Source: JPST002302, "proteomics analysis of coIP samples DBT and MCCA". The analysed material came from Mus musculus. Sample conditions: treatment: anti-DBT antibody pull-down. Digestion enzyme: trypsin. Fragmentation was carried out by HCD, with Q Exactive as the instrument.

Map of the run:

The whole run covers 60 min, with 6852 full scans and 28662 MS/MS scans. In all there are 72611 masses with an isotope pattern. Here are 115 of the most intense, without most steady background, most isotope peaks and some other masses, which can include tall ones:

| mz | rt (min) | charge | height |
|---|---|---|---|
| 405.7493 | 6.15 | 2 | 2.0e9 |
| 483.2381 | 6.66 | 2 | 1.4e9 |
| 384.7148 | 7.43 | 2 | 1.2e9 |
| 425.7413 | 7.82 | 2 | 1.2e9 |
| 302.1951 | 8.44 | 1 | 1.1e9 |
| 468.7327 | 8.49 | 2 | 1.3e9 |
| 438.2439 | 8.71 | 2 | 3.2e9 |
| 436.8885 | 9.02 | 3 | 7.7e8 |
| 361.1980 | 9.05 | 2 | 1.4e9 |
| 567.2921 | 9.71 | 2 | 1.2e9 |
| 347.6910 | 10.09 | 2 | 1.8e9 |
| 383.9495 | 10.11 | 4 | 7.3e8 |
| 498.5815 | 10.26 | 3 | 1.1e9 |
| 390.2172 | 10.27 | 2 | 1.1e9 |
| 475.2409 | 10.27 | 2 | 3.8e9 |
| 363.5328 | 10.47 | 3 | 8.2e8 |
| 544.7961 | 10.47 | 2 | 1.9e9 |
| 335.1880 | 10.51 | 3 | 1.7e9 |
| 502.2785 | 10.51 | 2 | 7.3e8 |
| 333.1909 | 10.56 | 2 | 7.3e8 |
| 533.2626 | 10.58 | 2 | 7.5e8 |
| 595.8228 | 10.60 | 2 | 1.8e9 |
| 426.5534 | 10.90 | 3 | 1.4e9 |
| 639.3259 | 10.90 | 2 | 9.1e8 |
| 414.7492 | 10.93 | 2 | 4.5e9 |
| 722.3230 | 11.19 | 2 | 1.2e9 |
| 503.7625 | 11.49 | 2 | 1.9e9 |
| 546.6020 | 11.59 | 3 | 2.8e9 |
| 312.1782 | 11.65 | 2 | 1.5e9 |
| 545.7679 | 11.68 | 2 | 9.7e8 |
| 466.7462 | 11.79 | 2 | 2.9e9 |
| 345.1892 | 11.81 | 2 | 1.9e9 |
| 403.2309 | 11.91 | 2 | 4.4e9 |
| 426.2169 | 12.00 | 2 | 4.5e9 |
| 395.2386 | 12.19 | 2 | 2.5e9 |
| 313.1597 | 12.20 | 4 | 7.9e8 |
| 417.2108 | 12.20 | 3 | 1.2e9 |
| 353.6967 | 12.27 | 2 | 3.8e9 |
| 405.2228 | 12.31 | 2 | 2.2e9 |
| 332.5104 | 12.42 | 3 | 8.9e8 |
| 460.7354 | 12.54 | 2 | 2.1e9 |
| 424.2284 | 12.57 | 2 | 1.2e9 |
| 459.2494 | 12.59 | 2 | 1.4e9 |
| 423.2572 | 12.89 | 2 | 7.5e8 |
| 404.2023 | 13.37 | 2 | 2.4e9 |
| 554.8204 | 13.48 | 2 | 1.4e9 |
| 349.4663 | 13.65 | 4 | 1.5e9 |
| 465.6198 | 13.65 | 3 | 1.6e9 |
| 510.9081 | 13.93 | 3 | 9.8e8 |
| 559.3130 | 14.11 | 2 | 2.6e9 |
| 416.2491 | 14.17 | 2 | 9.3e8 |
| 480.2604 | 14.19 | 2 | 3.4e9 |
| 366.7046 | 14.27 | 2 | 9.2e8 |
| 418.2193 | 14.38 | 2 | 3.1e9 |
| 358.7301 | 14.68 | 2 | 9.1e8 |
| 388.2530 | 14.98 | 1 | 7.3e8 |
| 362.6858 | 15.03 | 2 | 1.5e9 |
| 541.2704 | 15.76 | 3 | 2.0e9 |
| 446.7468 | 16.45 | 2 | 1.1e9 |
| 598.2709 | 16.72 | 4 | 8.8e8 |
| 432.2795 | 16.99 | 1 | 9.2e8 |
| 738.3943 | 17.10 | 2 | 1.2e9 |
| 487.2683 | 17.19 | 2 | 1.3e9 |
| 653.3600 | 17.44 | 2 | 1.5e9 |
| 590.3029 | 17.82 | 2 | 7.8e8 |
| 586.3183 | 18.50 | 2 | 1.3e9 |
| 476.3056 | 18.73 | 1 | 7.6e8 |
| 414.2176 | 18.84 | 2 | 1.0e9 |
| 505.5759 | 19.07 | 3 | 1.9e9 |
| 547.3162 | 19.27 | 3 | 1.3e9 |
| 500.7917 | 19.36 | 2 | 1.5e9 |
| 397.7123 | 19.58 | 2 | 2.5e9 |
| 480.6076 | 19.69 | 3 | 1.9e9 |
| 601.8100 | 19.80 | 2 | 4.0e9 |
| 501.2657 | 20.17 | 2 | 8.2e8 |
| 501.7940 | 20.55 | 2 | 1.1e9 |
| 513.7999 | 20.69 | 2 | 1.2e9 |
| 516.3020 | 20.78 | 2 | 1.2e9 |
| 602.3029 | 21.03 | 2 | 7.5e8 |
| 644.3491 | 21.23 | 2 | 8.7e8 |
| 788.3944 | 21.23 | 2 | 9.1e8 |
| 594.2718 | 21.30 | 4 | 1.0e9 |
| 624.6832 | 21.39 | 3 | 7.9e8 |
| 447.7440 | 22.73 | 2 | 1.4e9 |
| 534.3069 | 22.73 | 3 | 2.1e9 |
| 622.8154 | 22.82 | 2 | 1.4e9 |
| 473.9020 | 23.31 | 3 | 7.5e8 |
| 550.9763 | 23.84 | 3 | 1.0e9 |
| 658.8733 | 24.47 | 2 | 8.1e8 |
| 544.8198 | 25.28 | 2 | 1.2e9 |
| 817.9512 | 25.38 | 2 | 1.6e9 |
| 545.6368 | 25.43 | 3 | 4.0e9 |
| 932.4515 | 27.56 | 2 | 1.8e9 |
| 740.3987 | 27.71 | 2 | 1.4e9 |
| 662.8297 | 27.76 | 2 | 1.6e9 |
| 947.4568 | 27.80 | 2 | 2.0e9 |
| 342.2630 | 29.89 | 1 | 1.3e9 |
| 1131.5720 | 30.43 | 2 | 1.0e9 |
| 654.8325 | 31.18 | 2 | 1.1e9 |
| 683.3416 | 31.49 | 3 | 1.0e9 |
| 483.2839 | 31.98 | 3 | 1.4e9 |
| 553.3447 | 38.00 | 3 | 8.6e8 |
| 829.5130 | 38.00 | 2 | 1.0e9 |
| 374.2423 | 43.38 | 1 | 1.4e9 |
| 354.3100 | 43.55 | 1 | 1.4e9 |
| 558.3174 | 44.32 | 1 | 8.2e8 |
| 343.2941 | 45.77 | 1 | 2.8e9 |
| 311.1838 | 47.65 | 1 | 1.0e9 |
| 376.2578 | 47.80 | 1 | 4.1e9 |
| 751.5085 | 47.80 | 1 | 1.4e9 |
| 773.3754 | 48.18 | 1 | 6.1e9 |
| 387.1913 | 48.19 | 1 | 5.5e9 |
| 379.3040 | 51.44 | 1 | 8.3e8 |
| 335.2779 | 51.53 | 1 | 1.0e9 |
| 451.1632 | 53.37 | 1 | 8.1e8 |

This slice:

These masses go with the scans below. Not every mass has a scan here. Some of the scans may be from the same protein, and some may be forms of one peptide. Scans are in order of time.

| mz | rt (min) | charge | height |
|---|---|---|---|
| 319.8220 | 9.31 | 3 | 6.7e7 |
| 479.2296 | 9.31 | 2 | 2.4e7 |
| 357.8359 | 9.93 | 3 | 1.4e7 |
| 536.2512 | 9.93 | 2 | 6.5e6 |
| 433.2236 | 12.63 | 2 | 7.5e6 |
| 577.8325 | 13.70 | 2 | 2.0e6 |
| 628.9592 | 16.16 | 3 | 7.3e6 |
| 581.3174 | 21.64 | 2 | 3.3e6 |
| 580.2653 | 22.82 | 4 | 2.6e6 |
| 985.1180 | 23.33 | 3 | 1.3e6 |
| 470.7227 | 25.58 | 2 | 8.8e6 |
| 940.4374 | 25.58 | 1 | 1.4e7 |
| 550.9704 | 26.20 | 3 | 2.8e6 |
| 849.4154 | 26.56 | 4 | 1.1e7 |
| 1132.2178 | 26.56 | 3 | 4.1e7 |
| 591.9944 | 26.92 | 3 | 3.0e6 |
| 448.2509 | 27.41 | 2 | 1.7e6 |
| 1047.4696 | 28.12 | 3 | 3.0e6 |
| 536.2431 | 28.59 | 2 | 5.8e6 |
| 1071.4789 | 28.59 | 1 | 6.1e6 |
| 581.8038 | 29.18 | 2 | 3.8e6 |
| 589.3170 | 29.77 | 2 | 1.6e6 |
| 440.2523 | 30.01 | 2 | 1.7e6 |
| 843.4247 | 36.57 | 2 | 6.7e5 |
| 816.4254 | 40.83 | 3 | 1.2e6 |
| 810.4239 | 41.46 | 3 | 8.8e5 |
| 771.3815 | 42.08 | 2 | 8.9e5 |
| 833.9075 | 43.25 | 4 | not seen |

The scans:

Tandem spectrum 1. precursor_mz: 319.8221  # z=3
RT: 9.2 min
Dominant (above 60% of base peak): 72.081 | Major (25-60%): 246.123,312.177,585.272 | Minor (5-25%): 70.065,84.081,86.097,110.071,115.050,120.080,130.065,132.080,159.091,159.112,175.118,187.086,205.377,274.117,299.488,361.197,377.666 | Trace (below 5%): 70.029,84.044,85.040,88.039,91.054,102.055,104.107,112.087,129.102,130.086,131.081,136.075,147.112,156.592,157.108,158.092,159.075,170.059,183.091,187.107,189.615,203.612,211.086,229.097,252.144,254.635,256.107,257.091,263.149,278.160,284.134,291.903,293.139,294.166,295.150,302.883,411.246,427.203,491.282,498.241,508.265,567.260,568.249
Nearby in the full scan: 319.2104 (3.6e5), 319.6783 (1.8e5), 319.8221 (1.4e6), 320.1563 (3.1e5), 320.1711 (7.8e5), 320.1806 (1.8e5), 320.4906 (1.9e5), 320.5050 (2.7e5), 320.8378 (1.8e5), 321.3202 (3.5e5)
Rank 1: VSWSADHR [99%]
Identified fragments: 175.118 is y(1)+, 312.177 is y(2)+, 156.592 is y(2)++, 427.203 is y(3)+, 498.241 is y(4)+, 585.272 is y(5)+, 293.139 is y(5)++, 187.107 is b(2)+, 157.108 is y(1)-H2O+, 158.092 is y(1)-NH3+, 294.166 is y(2)-H2O+, 295.150 is y(2)-NH3+, 567.260 is y(5)-H2O+, 568.249 is y(5)-NH3+, 284.134 is y(5)-H2O++, 377.666 is y(6)-NH3++, 159.112 is a(2)+, 131.081 is internal SA-CO, 159.075 is internal SA, 246.123 is internal SW-CO, 256.107 is internal SW-H2O, 274.117 is internal SW, 72.081 is imm(V), 88.039 is imm(D), 110.071 is imm(H), 112.087 is imm(R-NH3), 159.091 is imm(W)

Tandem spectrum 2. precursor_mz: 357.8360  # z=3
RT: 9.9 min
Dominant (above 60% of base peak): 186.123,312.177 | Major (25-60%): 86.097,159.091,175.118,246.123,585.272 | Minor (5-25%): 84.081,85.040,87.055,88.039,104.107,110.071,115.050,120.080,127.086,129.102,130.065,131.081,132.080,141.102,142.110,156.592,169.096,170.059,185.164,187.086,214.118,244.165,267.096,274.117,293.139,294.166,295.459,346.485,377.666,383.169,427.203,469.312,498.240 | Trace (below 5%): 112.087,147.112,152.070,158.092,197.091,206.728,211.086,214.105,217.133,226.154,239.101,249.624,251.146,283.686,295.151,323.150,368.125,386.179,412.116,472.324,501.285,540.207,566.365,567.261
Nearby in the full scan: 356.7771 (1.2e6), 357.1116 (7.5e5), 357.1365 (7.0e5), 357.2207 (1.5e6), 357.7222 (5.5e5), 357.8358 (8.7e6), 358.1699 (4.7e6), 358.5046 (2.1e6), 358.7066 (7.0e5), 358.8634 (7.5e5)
Against scan 1, this peptide measures about 114.04 Da heavier. Recurring here: scan 1's y(1)+, y(2)+, y(2)++, y(3)+, y(4)+, y(5)+ and y(5)++.
Rank 1: NVSWSADHR [99%]
Identified fragments: 175.118 is y(1)+, 312.177 is y(2)+, 156.592 is y(2)++, 427.203 is y(3)+, 214.105 is y(3)++, 498.240 is y(4)+, 249.624 is y(4)++, 585.272 is y(5)+, 293.139 is y(5)++, 386.179 is y(6)++, 214.118 is b(2)+, 158.092 is y(1)-NH3+, 294.166 is y(2)-H2O+, 295.151 is y(2)-NH3+, 567.261 is y(5)-H2O+, 377.666 is y(6)-NH3++, 197.091 is b(2)-NH3+, 87.055 is a(1)+, 186.123 is a(2)+, 246.123 is internal SW-CO, 274.117 is internal SW, 88.039 is imm(D), 110.071 is imm(H), 112.087 is imm(R-NH3), 159.091 is imm(W)

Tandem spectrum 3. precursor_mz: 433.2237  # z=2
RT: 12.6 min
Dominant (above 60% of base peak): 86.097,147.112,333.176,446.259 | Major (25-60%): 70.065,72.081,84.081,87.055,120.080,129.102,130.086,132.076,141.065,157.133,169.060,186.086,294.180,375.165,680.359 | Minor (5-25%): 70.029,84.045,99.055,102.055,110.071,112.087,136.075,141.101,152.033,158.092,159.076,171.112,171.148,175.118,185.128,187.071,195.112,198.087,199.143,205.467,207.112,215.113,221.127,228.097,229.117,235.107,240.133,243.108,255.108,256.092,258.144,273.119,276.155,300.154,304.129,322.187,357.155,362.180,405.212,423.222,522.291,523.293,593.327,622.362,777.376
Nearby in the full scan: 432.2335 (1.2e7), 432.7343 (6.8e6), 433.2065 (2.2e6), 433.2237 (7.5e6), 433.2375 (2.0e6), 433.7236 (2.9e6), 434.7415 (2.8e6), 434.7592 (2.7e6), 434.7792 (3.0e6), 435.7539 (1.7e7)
Rank 1: ANSFLGQ(+0.98)K [99%]
Identified fragments: 147.112 is y(1)+, 276.155 is y(2)+, 333.176 is y(3)+, 446.259 is y(4)+, 593.327 is y(5)+, 680.359 is y(6)+, 186.086 is b(2)+, 273.119 is b(3)+, 129.102 is y(1)-H2O+, 130.086 is y(1)-NH3+, 258.144 is y(2)-H2O+, 777.376 is y(7)-NH3+, 169.060 is b(2)-NH3+, 255.108 is b(3)-H2O+, 256.092 is b(3)-NH3+, 158.092 is a(2)+, 159.076 is internal GQ(+0.98)-CO, 171.112 is internal LG, 187.071 is internal GQ(+0.98), 207.112 is internal SF-CO, 235.107 is internal SF, 300.154 is internal LGQ(+0.98), 405.212 is internal SFLG, 84.081 is imm(K-NH3), 86.097 is imm(L/I), 87.055 is imm(N), 120.080 is imm(F)

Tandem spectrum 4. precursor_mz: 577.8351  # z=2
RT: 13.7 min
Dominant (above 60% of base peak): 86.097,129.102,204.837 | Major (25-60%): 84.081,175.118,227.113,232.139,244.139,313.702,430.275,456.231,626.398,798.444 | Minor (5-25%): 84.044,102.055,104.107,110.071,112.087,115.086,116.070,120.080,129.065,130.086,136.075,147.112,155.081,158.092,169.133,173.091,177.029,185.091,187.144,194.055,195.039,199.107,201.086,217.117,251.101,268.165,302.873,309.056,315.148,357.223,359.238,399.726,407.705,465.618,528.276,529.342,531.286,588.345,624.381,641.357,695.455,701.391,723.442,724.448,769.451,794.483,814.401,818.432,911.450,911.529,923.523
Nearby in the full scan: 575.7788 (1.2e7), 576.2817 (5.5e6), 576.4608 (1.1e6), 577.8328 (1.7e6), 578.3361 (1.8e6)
Rank 1: SRLPGIVAEGR [99%]
Identified fragments: 175.118 is y(1)+, 232.139 is y(2)+, 531.286 is y(5)+, 701.391 is y(7)+, 798.444 is y(8)+, 399.726 is y(8)++, 911.529 is y(9)+, 244.139 is b(2)+, 357.223 is b(3)+, 624.381 is b(6)+, 723.442 is b(7)+, 794.483 is b(8)+, 923.523 is b(9)+, 158.092 is y(1)-NH3+, 227.113 is b(2)-NH3+, 695.455 is a(7)+, 268.165 is internal LPG, 84.044 is imm(E-H2O), 86.097 is imm(L/I), 102.055 is imm(E), 112.087 is imm(R-NH3)

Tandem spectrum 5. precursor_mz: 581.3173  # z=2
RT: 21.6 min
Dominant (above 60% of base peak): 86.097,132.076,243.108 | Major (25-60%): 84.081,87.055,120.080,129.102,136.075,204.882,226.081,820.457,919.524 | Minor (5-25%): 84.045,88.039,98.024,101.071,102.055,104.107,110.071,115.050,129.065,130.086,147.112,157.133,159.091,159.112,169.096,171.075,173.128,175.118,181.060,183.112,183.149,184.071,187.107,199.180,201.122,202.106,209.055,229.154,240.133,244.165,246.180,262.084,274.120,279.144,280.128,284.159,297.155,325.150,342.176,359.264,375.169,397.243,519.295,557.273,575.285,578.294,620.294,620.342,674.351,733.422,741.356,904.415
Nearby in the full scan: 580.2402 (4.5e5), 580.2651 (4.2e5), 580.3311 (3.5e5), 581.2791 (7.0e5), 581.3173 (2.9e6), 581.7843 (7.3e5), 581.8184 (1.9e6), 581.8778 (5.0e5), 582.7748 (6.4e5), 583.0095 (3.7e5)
Rank 1: NQVSLTC(+57.02)LVK [99%]
Identified fragments: 147.112 is y(1)+, 246.180 is y(2)+, 359.264 is y(3)+, 519.295 is y(4)+, 620.342 is y(5)+, 733.422 is y(6)+, 820.457 is y(7)+, 919.524 is y(8)+, 243.108 is b(2)+, 342.176 is b(3)+, 129.102 is y(1)-H2O+, 130.086 is y(1)-NH3+, 229.154 is y(2)-NH3+, 226.081 is b(2)-NH3+, 325.150 is b(3)-NH3+, 87.055 is a(1)+, 159.112 is internal VS-CO, 169.096 is internal VS-H2O, 173.128 is internal SL-CO, 183.112 is internal SL-H2O, 187.107 is internal VS, 201.122 is internal SL, 262.084 is internal TC(+57.02), 274.120 is internal C(+57.02)L, 375.169 is internal LTC(+57.02), 84.045 is imm(Q-NH3), 84.081 is imm(K-NH3), 86.097 is imm(L/I), 101.071 is imm(Q)

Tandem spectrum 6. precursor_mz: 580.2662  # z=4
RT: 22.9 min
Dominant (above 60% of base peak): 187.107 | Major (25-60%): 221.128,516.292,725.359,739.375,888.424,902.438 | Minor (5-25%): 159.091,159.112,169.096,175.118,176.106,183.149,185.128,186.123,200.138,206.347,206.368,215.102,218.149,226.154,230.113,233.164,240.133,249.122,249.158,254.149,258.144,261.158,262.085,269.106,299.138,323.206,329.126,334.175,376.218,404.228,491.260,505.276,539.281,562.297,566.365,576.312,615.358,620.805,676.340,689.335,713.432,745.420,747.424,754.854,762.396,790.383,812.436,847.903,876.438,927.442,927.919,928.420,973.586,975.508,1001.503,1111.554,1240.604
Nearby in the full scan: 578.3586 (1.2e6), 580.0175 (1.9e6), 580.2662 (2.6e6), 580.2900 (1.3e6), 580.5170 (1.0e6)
Rank 1: NVFSC(+57.02)SVM(+15.99)HEALHNHYTQK [90%]
Identified fragments: 376.218 is y(3)+, 539.281 is y(4)+, 676.340 is y(5)+, 790.383 is y(6)+, 927.442 is y(7)+, 1111.554 is y(9)+, 1240.604 is y(10)+, 620.805 is y(10)++, 689.335 is y(11)++, 258.144 is y(2)-NH3+, 186.123 is a(2)+

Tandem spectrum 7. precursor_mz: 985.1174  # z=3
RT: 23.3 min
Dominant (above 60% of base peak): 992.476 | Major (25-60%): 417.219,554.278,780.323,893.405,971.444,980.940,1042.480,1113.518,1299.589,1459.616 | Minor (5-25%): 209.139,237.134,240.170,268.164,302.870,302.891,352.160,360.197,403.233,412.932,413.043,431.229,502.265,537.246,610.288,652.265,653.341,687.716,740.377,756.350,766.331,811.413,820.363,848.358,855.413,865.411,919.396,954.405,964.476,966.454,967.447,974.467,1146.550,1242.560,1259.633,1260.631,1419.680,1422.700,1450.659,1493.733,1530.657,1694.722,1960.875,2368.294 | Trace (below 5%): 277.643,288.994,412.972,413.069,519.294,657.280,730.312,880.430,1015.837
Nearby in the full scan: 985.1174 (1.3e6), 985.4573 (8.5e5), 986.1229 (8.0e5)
Rank 1: HVN(+0.98)GQDQIVPGLYAC(+57.02)GEAAC(+57.02)ASVHGANR picked at isotope +1 [90%]
Identified fragments: 360.197 is y(3)+, 417.219 is y(4)+, 554.278 is y(5)+, 277.643 is y(5)++, 653.341 is y(6)+, 740.377 is y(7)+, 811.413 is y(8)+, 971.444 is y(9)+, 1042.480 is y(10)+, 1113.518 is y(11)+, 1242.560 is y(12)+, 1299.589 is y(13)+, 1459.616 is y(14)+, 730.312 is y(14)++, 1530.657 is y(15)+, 1960.875 is y(19)+, 980.940 is y(19)++, 237.134 is b(2)+, 352.160 is b(3)+, 652.265 is b(6)+, 780.323 is b(7)+, 893.405 is b(8)+, 992.476 is b(9)+, 1146.550 is b(11)+, 1259.633 is b(12)+, 1422.700 is b(13)+, 1493.733 is b(14)+, 974.467 is b(9)-H2O+, 209.139 is a(2)+, 865.411 is a(8)+, 964.476 is a(9)+, 268.164 is internal PGL, 431.229 is internal PGLY, 502.265 is internal PGLYA, 1260.631 is b(12)+ M+1

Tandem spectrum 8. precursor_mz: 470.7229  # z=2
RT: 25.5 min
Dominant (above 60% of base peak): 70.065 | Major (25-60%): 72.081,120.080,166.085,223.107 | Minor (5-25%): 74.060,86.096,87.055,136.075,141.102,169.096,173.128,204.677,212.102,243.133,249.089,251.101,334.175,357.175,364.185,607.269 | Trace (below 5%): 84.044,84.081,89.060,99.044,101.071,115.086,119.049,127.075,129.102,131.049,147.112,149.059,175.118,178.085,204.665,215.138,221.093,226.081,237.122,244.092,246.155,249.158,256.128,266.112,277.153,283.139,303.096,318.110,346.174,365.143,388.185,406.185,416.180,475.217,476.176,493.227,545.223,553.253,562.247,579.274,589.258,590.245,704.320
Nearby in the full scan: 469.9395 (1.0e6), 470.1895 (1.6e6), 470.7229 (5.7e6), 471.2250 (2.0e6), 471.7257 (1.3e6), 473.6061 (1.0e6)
Rank 1: SYLENPAF [99%]
Identified fragments: 166.085 is y(1)+, 237.122 is y(2)+, 334.175 is y(3)+, 251.101 is b(2)+, 364.185 is b(3)+, 493.227 is b(4)+, 607.269 is b(5)+, 704.320 is b(6)+, 346.174 is b(3)-H2O+, 475.217 is b(4)-H2O+, 589.258 is b(5)-H2O+, 590.245 is b(5)-NH3+, 223.107 is a(2)+, 579.274 is a(5)+, 141.102 is internal PA-CO, 169.096 is internal PA, 212.102 is internal NP, 215.138 is internal LE-CO, 226.081 is internal EN-H2O, 243.133 is internal LE, 244.092 is internal EN, 249.158 is internal YL-CO, 277.153 is internal YL, 283.139 is internal NPA, 357.175 is internal LEN, 70.065 is imm(P), 84.044 is imm(E-H2O), 86.096 is imm(L/I), 87.055 is imm(N), 120.080 is imm(F), 136.075 is imm(Y)

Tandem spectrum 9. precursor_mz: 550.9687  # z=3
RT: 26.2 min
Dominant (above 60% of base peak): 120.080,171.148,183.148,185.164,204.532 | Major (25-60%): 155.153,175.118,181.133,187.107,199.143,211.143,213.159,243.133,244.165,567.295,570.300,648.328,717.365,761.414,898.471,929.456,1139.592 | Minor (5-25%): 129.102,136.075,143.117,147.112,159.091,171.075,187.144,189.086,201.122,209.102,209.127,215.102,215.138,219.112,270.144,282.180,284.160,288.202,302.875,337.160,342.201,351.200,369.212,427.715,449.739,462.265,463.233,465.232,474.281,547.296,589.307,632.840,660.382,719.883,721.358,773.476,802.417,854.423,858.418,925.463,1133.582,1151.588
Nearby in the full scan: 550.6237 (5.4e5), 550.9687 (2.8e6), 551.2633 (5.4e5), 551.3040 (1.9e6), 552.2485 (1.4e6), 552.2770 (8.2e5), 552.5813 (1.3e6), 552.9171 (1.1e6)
Rank 1: not identified

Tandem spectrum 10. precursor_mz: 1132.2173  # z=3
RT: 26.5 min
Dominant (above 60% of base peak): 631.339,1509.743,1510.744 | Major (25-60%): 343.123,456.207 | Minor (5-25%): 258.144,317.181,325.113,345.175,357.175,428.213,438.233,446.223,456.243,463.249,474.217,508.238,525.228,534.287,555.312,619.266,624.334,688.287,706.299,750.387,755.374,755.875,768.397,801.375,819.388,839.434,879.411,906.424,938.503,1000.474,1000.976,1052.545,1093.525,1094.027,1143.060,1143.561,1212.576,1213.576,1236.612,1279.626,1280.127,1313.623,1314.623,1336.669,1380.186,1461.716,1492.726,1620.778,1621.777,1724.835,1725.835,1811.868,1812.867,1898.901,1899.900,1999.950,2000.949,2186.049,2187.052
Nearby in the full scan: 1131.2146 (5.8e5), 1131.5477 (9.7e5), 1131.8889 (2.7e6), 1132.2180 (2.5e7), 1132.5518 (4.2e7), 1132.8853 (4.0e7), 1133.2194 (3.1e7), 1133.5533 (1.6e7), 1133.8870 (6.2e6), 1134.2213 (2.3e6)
Rank 1: Q(+0.98)SSGLYSLSSVVSVTSSSQPVTC(+57.02)NVAHPATNTK [85%]
Identified fragments: 463.249 is y(4)+, 534.287 is y(5)+, 631.339 is y(6)+, 768.397 is y(7)+, 839.434 is y(8)+, 938.503 is y(9)+, 1052.545 is y(10)+, 1212.576 is y(11)+, 1313.623 is y(12)+, 1509.743 is y(14)+, 755.374 is y(14)++, 1724.835 is y(16)+, 1811.868 is y(17)+, 1898.901 is y(18)+, 1999.950 is y(19)+, 1000.474 is y(19)++, 2186.049 is y(21)+, 1093.525 is y(21)++, 1143.060 is y(22)++, 1279.626 is y(25)++, 474.217 is b(5)+, 345.175 is y(3)-NH3+, 446.223 is y(4)-NH3+, 750.387 is y(7)-H2O+, 1492.726 is y(14)-NH3+, 1620.778 is y(15)-NH3+, 343.123 is b(4)-H2O+, 456.207 is b(5)-H2O+, 619.266 is b(6)-H2O+, 706.299 is b(7)-H2O+, 819.388 is b(8)-H2O+, 258.144 is internal SGL, 755.875 is y(14)++ M+1, 1000.976 is y(19)++ M+1, 1094.027 is y(21)++ M+1, 1143.561 is y(22)++ M+1, 1213.576 is y(11)+ M+1, 1280.127 is y(25)++ M+1, 1314.623 is y(12)+ M+1, 1510.744 is y(14)+ M+1, 1621.777 is y(15)-NH3+ M+1, 1725.835 is y(16)+ M+1, 1812.867 is y(17)+ M+1, 1899.900 is y(18)+ M+1, 2000.949 is y(19)+ M+1, 2187.052 is y(21)+ M+1

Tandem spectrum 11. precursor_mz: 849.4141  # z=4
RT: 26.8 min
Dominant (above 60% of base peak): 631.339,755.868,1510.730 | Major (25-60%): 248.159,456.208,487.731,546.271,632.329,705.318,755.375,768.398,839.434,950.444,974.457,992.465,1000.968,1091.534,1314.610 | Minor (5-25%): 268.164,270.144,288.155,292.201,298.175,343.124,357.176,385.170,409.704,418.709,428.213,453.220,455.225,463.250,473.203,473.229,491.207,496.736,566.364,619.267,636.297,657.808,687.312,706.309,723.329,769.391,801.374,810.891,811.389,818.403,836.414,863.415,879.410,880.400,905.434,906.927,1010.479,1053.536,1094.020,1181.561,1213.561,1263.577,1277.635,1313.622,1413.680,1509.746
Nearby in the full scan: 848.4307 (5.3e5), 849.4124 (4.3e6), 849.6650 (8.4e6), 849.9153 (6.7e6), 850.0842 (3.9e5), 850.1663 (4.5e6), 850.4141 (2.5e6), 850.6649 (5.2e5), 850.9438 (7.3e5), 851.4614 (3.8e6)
The same neutral mass as scan 10, at another charge and at about the same time. A modification may sit on another residue here, which would move the fragments between the two sites. The peaks in common include that scan's y(4)+, y(6)+, y(7)+ and y(8)+.
Rank 1: QSSGLYSLSSVVSVTSSSQPVTC(+57.02)N(+0.98)VAHPATNTK [95%]
Identified fragments: 248.159 is y(2)+, 463.250 is y(4)+, 631.339 is y(6)+, 768.398 is y(7)+, 839.434 is y(8)+, 1053.536 is y(10)+, 1213.561 is y(11)+, 1314.610 is y(12)+, 657.808 is y(12)++, 1413.680 is y(13)+, 1510.730 is y(14)+, 755.868 is y(14)++, 863.415 is y(16)++, 906.927 is y(17)++, 950.444 is y(18)++, 1000.968 is y(19)++, 1094.020 is y(21)++, 636.297 is b(6)+, 723.329 is b(7)+, 836.414 is b(8)+, 1010.479 is b(10)+, 810.891 is y(15)-H2O++, 811.389 is y(15)-NH3++, 1509.746 is y(29)-NH3++, 343.124 is b(4)-NH3+, 455.225 is b(5)-H2O+, 456.208 is b(5)-NH3+, 619.267 is b(6)-NH3+, 705.318 is b(7)-H2O+, 706.309 is b(7)-NH3+, 818.403 is b(8)-H2O+, 905.434 is b(9)-H2O+, 992.465 is b(10)-H2O+, 1091.534 is b(11)-H2O+, 1277.635 is b(13)-H2O+, 270.144 is internal PAT, 288.155 is internal SLS, 298.175 is internal PVT

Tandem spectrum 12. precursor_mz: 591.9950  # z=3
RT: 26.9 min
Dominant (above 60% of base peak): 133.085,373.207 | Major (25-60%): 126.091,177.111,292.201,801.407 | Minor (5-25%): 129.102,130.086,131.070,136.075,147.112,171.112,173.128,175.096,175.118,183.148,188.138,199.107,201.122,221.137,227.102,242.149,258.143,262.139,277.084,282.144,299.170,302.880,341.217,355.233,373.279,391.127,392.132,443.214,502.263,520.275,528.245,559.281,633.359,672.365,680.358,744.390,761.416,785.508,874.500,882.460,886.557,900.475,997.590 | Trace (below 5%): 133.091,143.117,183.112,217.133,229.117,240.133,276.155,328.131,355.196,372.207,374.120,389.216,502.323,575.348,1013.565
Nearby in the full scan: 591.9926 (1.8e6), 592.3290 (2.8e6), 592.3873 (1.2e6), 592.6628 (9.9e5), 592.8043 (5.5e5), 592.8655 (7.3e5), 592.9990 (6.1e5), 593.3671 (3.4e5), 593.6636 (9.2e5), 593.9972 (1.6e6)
Rank 1: KSQASGIEVIQLFPEK [99%]
Identified fragments: 147.112 is y(1)+, 276.155 is y(2)+, 373.207 is y(3)+, 520.275 is y(4)+, 633.359 is y(5)+, 761.416 is y(6)+, 874.500 is y(7)+, 502.263 is b(5)+, 559.281 is b(6)+, 672.365 is b(7)+, 801.407 is b(8)+, 900.475 is b(9)+, 1013.565 is b(10)+, 129.102 is y(1)-H2O+, 130.086 is y(1)-NH3+, 258.143 is y(2)-H2O+, 355.196 is y(3)-H2O+, 744.390 is y(6)-NH3+, 372.207 is y(6)-H2O++, 199.107 is b(2)-NH3+, 882.460 is b(9)-H2O+, 188.138 is a(2)+, 341.217 is internal VIQ, 355.233 is internal IQL, 389.216 is internal QLF

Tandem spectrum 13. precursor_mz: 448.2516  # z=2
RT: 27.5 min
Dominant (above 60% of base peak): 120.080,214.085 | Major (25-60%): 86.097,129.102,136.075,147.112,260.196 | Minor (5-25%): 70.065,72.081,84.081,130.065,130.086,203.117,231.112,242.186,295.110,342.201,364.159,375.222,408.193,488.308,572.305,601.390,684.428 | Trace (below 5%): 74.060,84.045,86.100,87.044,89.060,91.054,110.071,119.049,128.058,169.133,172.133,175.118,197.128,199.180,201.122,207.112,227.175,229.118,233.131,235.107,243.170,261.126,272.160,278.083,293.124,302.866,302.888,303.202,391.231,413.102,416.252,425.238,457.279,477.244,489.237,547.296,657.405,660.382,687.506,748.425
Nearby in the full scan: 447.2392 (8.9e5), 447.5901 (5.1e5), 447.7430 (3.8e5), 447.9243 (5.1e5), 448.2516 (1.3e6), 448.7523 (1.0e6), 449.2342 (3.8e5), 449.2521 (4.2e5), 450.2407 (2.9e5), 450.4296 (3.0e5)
Rank 1: FM(+15.99)LLDLK [99%]
Identified fragments: 147.112 is y(1)+, 260.196 is y(2)+, 375.222 is y(3)+, 488.308 is y(4)+, 601.390 is y(5)+, 748.425 is y(6)+, 295.110 is b(2)+, 408.193 is b(3)+, 129.102 is y(1)-H2O+, 130.086 is y(1)-NH3+, 242.186 is y(2)-H2O+, 243.170 is y(2)-NH3+, 684.428 is y(6)-CH4SO+, 231.112 is b(2)-CH4SO+, 457.279 is b(4)-CH4SO+, 572.305 is b(5)-CH4SO+, 416.252 is precursor-CH4SO++, 199.180 is internal LL-CO, 201.122 is internal LD-CO, 227.175 is internal LL, 229.118 is internal LD, 233.131 is internal M(+15.99)L-CO, 261.126 is internal M(+15.99)L, 342.201 is internal LLD, 489.237 is internal M(+15.99)LLD, 84.081 is imm(K-NH3), 86.097 is imm(L/I), 120.080 is imm(F)

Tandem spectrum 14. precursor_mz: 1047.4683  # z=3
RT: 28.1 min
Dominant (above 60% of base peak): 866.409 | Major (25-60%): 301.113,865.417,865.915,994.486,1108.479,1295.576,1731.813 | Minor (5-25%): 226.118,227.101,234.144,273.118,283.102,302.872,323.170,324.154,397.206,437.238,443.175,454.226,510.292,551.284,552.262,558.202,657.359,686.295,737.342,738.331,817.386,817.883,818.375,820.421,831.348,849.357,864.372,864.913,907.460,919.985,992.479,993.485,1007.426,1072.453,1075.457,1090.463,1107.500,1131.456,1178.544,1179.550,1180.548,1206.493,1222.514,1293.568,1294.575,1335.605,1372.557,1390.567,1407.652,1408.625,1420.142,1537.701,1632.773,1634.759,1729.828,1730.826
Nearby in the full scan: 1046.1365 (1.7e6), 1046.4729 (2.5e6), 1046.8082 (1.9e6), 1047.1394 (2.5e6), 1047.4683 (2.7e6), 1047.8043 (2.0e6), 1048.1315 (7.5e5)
Rank 1: MNGQPQENYK(+14.02)NTPPTMDTDGSYFLYSK [30%]; or MNGQPQE(+14.02)NYKNTPPTMDTDGSYFLYSK [5%]
The site of the modification is ambiguous.
Identified fragments, assuming the first: 234.144 is y(2)+, 397.206 is y(3)+, 510.292 is y(4)+, 657.359 is y(5)+, 820.421 is y(6)+, 907.460 is y(7)+, 454.226 is y(7)++, 1180.548 is y(10)+, 1295.576 is y(11)+, 1178.544 is y(20)++, 1108.479 is b(20)-H2O++

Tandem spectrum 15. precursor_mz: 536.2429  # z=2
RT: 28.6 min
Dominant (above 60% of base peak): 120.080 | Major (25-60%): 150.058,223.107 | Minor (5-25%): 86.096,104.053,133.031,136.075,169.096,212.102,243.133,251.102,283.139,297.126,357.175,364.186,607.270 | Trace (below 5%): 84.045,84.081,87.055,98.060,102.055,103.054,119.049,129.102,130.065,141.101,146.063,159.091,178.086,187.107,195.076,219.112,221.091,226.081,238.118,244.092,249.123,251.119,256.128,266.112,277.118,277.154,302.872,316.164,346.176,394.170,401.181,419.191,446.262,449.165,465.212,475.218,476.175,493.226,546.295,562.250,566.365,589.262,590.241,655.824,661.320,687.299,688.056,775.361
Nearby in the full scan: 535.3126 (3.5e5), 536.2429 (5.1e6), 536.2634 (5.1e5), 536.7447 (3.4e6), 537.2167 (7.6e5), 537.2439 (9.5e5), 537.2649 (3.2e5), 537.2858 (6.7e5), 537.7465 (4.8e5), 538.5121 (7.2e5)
Relative to scan 8, the neutral mass is about 131.04 Da heavier. The peaks in common include that scan's b(2)+, b(3)+, b(4)+ and b(5)+. Shifted by that mass: that scan's y(1)+ to 297.126 (y(2)+ here), y(3)+ to 465.212 (y(4)+ here).
Rank 1: SYLENPAFM [99%]
Identified fragments: 150.058 is y(1)+, 297.126 is y(2)+, 465.212 is y(4)+, 251.102 is b(2)+, 364.186 is b(3)+, 493.226 is b(4)+, 607.270 is b(5)+, 775.361 is b(7)+, 346.176 is b(3)-H2O+, 475.218 is b(4)-H2O+, 589.262 is b(5)-H2O+, 590.241 is b(5)-NH3+, 687.299 is b(6)-NH3+, 223.107 is a(2)+, 141.101 is internal PA-CO, 169.096 is internal PA, 212.102 is internal NP, 219.112 is internal AF, 226.081 is internal EN-H2O, 243.133 is internal LE, 244.092 is internal EN, 277.154 is internal YL, 283.139 is internal NPA, 316.164 is internal PAF, 357.175 is internal LEN, 84.045 is imm(E-H2O), 86.096 is imm(L/I), 87.055 is imm(N), 102.055 is imm(E), 104.053 is imm(M), 120.080 is imm(F), 136.075 is imm(Y)

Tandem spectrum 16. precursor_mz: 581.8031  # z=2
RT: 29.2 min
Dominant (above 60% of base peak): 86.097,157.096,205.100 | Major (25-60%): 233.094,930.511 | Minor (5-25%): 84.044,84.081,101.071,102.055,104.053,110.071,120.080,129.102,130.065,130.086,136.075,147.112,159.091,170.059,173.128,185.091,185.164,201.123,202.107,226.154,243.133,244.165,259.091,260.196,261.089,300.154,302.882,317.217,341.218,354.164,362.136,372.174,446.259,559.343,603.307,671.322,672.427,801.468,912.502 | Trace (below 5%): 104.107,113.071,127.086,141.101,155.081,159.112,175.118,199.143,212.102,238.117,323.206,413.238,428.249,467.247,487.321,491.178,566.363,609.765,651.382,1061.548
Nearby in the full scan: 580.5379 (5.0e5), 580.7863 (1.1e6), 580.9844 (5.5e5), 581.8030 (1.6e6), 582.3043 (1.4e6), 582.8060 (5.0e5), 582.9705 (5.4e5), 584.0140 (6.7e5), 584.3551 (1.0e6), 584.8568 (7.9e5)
Rank 1: TMEEILEGLK [99%]
Identified fragments: 147.112 is y(1)+, 260.196 is y(2)+, 317.217 is y(3)+, 446.259 is y(4)+, 559.343 is y(5)+, 672.427 is y(6)+, 801.468 is y(7)+, 930.511 is y(8)+, 1061.548 is y(9)+, 233.094 is b(2)+, 362.136 is b(3)+, 491.178 is b(4)+, 129.102 is y(1)-H2O+, 130.086 is y(1)-NH3+, 428.249 is y(4)-H2O+, 912.502 is y(8)-H2O+, 205.100 is a(2)+, 243.133 is internal EI, 259.091 is internal EE, 261.089 is internal ME, 300.154 is internal LEG, 354.164 is internal EEI-H2O, 372.174 is internal EEI, 413.238 is internal ILEG, 84.044 is imm(E-H2O), 84.081 is imm(K-NH3), 86.097 is imm(L/I), 102.055 is imm(E), 104.053 is imm(M)

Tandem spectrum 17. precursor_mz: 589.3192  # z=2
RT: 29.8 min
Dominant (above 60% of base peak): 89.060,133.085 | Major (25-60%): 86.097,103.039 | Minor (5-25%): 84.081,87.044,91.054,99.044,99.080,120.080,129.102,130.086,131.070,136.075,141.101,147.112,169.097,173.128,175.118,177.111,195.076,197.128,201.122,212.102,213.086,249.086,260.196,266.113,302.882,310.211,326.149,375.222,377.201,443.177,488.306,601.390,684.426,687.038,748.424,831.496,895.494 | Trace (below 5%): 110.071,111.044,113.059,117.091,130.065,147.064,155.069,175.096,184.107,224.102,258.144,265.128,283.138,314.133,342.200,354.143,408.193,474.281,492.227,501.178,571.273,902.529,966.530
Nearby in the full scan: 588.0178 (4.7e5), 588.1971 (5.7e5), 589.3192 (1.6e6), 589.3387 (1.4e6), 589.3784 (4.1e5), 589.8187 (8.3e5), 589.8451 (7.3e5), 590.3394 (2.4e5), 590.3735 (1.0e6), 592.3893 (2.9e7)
Against scan 13, the neutral mass is about 282.14 Da heavier. Recurring here: scan 13's y(1)+, y(2)+, y(3)+, y(4)+, y(5)+ and y(6)+.
Rank 1: NPAFM(+15.99)LLDLK [99%]
Identified fragments: 147.112 is y(1)+, 260.196 is y(2)+, 375.222 is y(3)+, 488.306 is y(4)+, 601.390 is y(5)+, 748.424 is y(6)+, 895.494 is y(7)+, 966.530 is y(8)+, 212.102 is b(2)+, 283.138 is b(3)+, 129.102 is y(1)-H2O+, 130.086 is y(1)-NH3+, 684.426 is y(6)-CH4SO+, 831.496 is y(7)-CH4SO+, 902.529 is y(8)-CH4SO+, 195.076 is b(2)-NH3+, 265.128 is b(3)-H2O+, 266.113 is b(3)-NH3+, 184.107 is a(2)+, 342.200 is internal LLD, 408.193 is internal FM(+15.99)L, 84.081 is imm(K-NH3), 86.097 is imm(L/I), 120.080 is imm(F)

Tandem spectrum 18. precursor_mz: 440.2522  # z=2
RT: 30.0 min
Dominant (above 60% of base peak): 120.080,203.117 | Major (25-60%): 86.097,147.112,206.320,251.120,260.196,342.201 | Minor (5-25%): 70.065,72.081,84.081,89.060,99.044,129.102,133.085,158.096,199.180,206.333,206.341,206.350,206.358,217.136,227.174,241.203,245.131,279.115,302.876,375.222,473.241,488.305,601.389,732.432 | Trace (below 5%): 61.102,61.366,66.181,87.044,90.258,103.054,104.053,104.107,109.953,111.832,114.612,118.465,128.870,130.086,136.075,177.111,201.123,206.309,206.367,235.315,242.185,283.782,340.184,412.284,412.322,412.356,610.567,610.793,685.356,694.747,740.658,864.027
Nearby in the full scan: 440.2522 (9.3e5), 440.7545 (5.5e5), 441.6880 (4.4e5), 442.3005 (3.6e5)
Against scan 13, this peptide measures about 16.00 Da lighter. The peaks in common include that scan's y(1)+, y(2)+, y(3)+, y(4)+ and y(5)+. Moved by the same mass: scan 13's b(2)+ to 279.115, y(6)+ to 732.432.
Rank 1: FMLLDLK [99%]
Identified fragments: 147.112 is y(1)+, 260.196 is y(2)+, 375.222 is y(3)+, 488.305 is y(4)+, 601.389 is y(5)+, 732.432 is y(6)+, 279.115 is b(2)+, 129.102 is y(1)-H2O+, 130.086 is y(1)-NH3+, 242.185 is y(2)-H2O+, 251.120 is a(2)+, 199.180 is internal LL-CO, 217.136 is internal ML-CO, 227.174 is internal LL, 245.131 is internal ML, 342.201 is internal LLD, 473.241 is internal MLLD, 84.081 is imm(K-NH3), 86.097 is imm(L/I), 104.053 is imm(M), 120.080 is imm(F)

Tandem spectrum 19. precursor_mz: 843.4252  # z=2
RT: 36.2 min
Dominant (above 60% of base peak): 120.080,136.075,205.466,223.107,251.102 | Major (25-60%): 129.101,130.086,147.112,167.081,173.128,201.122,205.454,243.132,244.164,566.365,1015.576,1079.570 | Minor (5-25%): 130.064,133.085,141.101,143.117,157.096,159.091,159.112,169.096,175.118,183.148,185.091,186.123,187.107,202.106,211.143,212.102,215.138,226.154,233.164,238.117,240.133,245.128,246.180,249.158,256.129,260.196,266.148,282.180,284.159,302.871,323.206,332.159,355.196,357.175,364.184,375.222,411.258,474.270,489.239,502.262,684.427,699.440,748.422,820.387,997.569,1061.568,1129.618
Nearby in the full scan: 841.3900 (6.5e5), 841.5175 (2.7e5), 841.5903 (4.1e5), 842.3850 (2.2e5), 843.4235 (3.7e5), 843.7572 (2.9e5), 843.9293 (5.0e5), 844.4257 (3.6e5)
Compared with scan 17, this peptide measures about 508.21 Da heavier. Recurring here: that scan's y(1)+, y(2)+, y(3)+ and y(6)+.
Rank 1: SYLENP(+15.99)AFM(+15.99)LLDLK [70%]
Identified fragments: 147.112 is y(1)+, 260.196 is y(2)+, 375.222 is y(3)+, 748.422 is y(6)+, 1079.570 is y(9)+, 251.102 is b(2)+, 364.184 is b(3)+, 129.101 is y(1)-H2O+, 130.086 is y(1)-NH3+, 684.427 is y(6)-CH4SO+, 1015.576 is y(9)-CH4SO+, 1061.568 is y(9)-H2O+, 1129.618 is y(10)-CH4SO+, 223.107 is a(2)+, 332.159 is internal P(+15.99)AF, 357.175 is internal LEN, 489.239 is internal M(+15.99)LLD, 120.080 is imm(F), 136.075 is imm(Y)

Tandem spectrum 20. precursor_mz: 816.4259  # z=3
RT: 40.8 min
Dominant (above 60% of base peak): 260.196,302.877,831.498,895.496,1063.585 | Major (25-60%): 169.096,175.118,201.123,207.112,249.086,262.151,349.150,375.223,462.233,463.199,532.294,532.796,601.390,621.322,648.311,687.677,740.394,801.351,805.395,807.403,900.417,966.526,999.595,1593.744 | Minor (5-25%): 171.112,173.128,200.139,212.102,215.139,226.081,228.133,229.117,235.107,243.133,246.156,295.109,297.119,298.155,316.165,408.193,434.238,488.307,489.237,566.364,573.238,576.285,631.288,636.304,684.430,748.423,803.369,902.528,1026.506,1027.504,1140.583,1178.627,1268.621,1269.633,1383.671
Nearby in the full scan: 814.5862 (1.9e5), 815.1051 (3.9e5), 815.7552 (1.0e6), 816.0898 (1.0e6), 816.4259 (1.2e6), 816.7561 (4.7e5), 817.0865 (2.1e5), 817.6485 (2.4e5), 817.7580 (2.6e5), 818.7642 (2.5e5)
Rank 1: FSNLWKSYLENPAFM(+15.99)LLDLK picked at isotope +2 [95%]; or FSNLWKSYLEN(+0.98)PAFM(+15.99)LLDLK picked at isotope +1 [5%]
A deamidated peptide is hard to tell from a heavier isotope of the unmodified one.
Identified fragments, assuming the first: 260.196 is y(2)+, 375.223 is y(3)+, 488.307 is y(4)+, 601.390 is y(5)+, 748.423 is y(6)+, 895.496 is y(7)+, 966.526 is y(8)+, 1063.585 is y(9)+, 532.294 is y(9)++, 235.107 is b(2)+, 349.150 is b(3)+, 462.233 is b(4)+, 648.311 is b(5)+, 1026.506 is b(8)+, 1268.621 is b(10)+, 684.430 is y(6)-CH4SO+, 831.498 is y(7)-CH4SO+, 902.528 is y(8)-CH4SO+, 1140.583 is y(19)-H2O++, 631.288 is b(5)-NH3+, 1027.504 is b(17)-NH3++, 207.112 is a(2)+, 434.238 is a(4)+, 316.165 is internal PAF, 408.193 is internal FM(+15.99)L, 463.199 is internal PAFM(+15.99), 489.237 is internal M(+15.99)LLD, 576.285 is internal PAFM(+15.99)L, 532.796 is y(9)++ M+1, 1269.633 is b(10)+ M+1

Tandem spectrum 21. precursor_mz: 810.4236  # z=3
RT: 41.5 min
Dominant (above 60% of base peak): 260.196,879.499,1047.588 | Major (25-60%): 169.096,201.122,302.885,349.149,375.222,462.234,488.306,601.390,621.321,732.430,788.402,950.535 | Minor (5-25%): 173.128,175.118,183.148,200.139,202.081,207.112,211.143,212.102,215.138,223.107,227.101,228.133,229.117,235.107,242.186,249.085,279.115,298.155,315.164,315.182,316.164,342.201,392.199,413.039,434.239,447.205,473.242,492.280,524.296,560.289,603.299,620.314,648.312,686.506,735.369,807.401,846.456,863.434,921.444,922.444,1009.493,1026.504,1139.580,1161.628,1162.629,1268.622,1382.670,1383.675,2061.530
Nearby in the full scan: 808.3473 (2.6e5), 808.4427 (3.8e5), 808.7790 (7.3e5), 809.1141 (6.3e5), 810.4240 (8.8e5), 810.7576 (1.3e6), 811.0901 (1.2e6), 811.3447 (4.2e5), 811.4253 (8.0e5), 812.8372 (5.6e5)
Against scan 18, the neutral mass is about 1549.76 Da heavier. Shared peaks include that scan's y(2)+, y(3)+, y(4)+, y(5)+ and y(6)+.
Rank 1: FSNLWKSYLENPAFMLLDLK [99%]
Identified fragments: 260.196 is y(2)+, 375.222 is y(3)+, 488.306 is y(4)+, 601.390 is y(5)+, 732.430 is y(6)+, 879.499 is y(7)+, 950.535 is y(8)+, 1047.588 is y(9)+, 524.296 is y(9)++, 1161.628 is y(10)+, 235.107 is b(2)+, 349.149 is b(3)+, 462.234 is b(4)+, 648.312 is b(5)+, 863.434 is b(7)+, 1026.504 is b(8)+, 1139.580 is b(9)+, 1268.622 is b(10)+, 1382.670 is b(11)+, 242.186 is y(2)-H2O+, 207.112 is a(2)+, 434.239 is a(4)+, 620.314 is a(5)+, 169.096 is internal PA, 200.139 is internal NL-CO, 201.122 is internal LD-CO, 202.081 is internal SN, 212.102 is internal NP, 228.133 is internal NL, 229.117 is internal LD, 279.115 is internal FM, 315.164 is internal SNL, 315.182 is internal WK, 316.164 is internal PAF, 342.201 is internal LLD, 392.199 is internal FML, 447.205 is internal PAFM, 473.242 is internal MLLD, 492.280 is internal KSYL, 560.289 is internal PAFML, 1162.629 is y(10)+ M+1, 1383.675 is b(11)+ M+1

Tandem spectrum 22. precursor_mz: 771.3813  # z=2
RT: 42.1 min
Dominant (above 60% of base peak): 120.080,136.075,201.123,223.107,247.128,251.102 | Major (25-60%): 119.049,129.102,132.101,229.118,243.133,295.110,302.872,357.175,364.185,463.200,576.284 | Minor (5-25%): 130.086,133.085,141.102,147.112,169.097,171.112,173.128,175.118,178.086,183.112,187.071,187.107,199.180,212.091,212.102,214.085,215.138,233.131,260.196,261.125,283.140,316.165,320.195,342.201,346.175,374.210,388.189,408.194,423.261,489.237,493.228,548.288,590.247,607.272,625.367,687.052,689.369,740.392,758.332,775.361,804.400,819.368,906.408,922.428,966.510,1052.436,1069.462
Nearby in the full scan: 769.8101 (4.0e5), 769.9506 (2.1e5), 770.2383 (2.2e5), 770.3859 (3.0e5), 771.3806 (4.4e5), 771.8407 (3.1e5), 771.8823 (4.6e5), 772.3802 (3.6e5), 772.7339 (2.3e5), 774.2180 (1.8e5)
Against scan 15, the neutral mass is about 470.28 Da heavier. The peaks in common include that scan's b(2)+, b(3)+, b(4)+, b(5)+ and b(7)+.
Rank 1: SYLENPAFM(+15.99)LLDL [99%]
Identified fragments: 132.101 is y(1)+, 247.128 is y(2)+, 251.102 is b(2)+, 364.185 is b(3)+, 493.228 is b(4)+, 607.272 is b(5)+, 775.361 is b(7)+, 922.428 is b(8)+, 1069.462 is b(9)+, 229.118 is y(2)-H2O+, 342.201 is y(3)-H2O+, 346.175 is b(3)-H2O+, 590.247 is b(5)-NH3+, 758.332 is b(7)-NH3+, 1052.436 is b(9)-NH3+, 223.107 is a(2)+, 141.102 is internal PA-CO, 169.097 is internal PA, 212.102 is internal NP, 215.138 is internal LE-CO, 233.131 is internal M(+15.99)L-CO, 243.133 is internal LE, 261.125 is internal M(+15.99)L, 283.140 is internal NPA, 295.110 is internal FM(+15.99), 316.165 is internal PAF, 357.175 is internal LEN, 374.210 is internal M(+15.99)LL, 408.194 is internal FM(+15.99)L, 463.200 is internal PAFM(+15.99), 489.237 is internal M(+15.99)LLD, 576.284 is internal PAFM(+15.99)L, 689.369 is internal PAFM(+15.99)LL, 120.080 is imm(F), 136.075 is imm(Y)

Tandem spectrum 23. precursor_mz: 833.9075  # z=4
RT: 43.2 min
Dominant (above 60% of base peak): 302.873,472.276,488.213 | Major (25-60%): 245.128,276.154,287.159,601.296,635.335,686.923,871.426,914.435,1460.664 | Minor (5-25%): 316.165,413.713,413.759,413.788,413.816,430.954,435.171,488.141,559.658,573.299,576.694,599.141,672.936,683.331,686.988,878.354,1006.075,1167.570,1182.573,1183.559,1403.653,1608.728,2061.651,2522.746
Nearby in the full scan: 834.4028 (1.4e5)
Rank 1: (+26.02)-AFAGDIANQLATDAVQIFGGYGFNTEYPVEK [40%]
Identified fragments: 276.154 is y(2)+, 472.276 is y(4)+, 635.335 is y(5)+, 1183.559 is y(10)+, 1403.653 is y(12)+, 1460.664 is y(13)+, 245.128 is b(2)+, 316.165 is b(3)+, 488.213 is b(5)+, 601.296 is b(6)+, 914.435 is b(9)+, 1182.573 is b(12)-NH3+, 573.299 is a(6)+

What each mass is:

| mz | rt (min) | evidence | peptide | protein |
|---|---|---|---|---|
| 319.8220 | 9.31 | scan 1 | VSWSADHR | Dbt |
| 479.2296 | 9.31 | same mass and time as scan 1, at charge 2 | VSWSADHR | Dbt |
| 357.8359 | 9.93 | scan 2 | NVSWSADHR | Dbt |
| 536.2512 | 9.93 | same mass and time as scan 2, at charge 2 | NVSWSADHR | Dbt |
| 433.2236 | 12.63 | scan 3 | ANSFLGQ(+0.98)K | C4b (or a close relative) |
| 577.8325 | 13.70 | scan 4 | SRLPGIVAEGR | SERPINC1 of Bos taurus, a contaminant |
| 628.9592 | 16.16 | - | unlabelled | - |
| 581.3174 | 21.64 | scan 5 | NQVSLTC(+57.02)LVK | Anti-lox-1 15C4 heavy chain (A0A097PUG1) |
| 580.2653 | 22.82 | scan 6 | NVFSC(+57.02)SVM(+15.99)HEALHNHYTQK | Anti-lox-1 15C4 heavy chain (A0A097PUG1) |
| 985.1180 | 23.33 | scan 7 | HVN(+0.98)GQDQIVPGLYAC(+57.02)GEAAC(+57.02)ASVHGANR picked at isotope +1 | Sdha |
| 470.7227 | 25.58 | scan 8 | SYLENPAF | Dbt |
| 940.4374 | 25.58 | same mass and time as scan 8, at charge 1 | SYLENPAF | Dbt |
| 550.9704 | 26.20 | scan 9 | unlabelled | - |
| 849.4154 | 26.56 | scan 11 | QSSGLYSLSSVVSVTSSSQPVTC(+57.02)N(+0.98)VAHPATNTK | - |
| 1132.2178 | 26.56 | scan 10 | Q(+0.98)SSGLYSLSSVVSVTSSSQPVTC(+57.02)NVAHPATNTK | - |
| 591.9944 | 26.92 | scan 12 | KSQASGIEVIQLFPEK | Aifm1 |
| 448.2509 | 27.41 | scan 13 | FM(+15.99)LLDLK | Dbt |
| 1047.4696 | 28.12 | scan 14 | MNGQPQENYK(+14.02)NTPPTMDTDGSYFLYSK (only a guess) | - |
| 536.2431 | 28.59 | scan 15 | SYLENPAFM | Dbt |
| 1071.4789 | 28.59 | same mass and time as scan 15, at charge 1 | SYLENPAFM | Dbt |
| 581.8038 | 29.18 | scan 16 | TMEEILEGLK | Serpina3k |
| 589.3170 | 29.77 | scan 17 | NPAFM(+15.99)LLDLK | Dbt |
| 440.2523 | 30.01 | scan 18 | FMLLDLK | Dbt |
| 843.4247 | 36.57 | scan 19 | SYLENP(+15.99)AFM(+15.99)LLDLK (uncertain) | Dbt, if the peptide is right |
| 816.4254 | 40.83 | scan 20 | FSNLWKSYLENPAFM(+15.99)LLDLK picked at isotope +2 | Dbt |
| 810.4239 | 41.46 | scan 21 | FSNLWKSYLENPAFMLLDLK | Dbt |
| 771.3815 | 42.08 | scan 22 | SYLENPAFM(+15.99)LLDL | Dbt |
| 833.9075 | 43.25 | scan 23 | (+26.02)-AFAGDIANQLATDAVQIFGGYGFNTEYPVEK (only a guess) | Acadm, if the peptide is right |

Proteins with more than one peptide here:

- Scans 1, 2, 8, 13, 15, 17, 18, 20, 21 and 22: 8 peptides of Lipoamide acyltransferase component of branched-chain alpha-keto acid dehydrogenase complex, mitochondrial (Dbt, P53395). These scans cover residues 445-453 and 463-482 of its 482 residues. Scan 19 may belong here too.
- Scans 5 and 6: 2 peptides of Anti-lox-1 15C4 heavy chain (A0A097PUG1). These scans cover residues 380-389 and 440-458 of its 468 residues.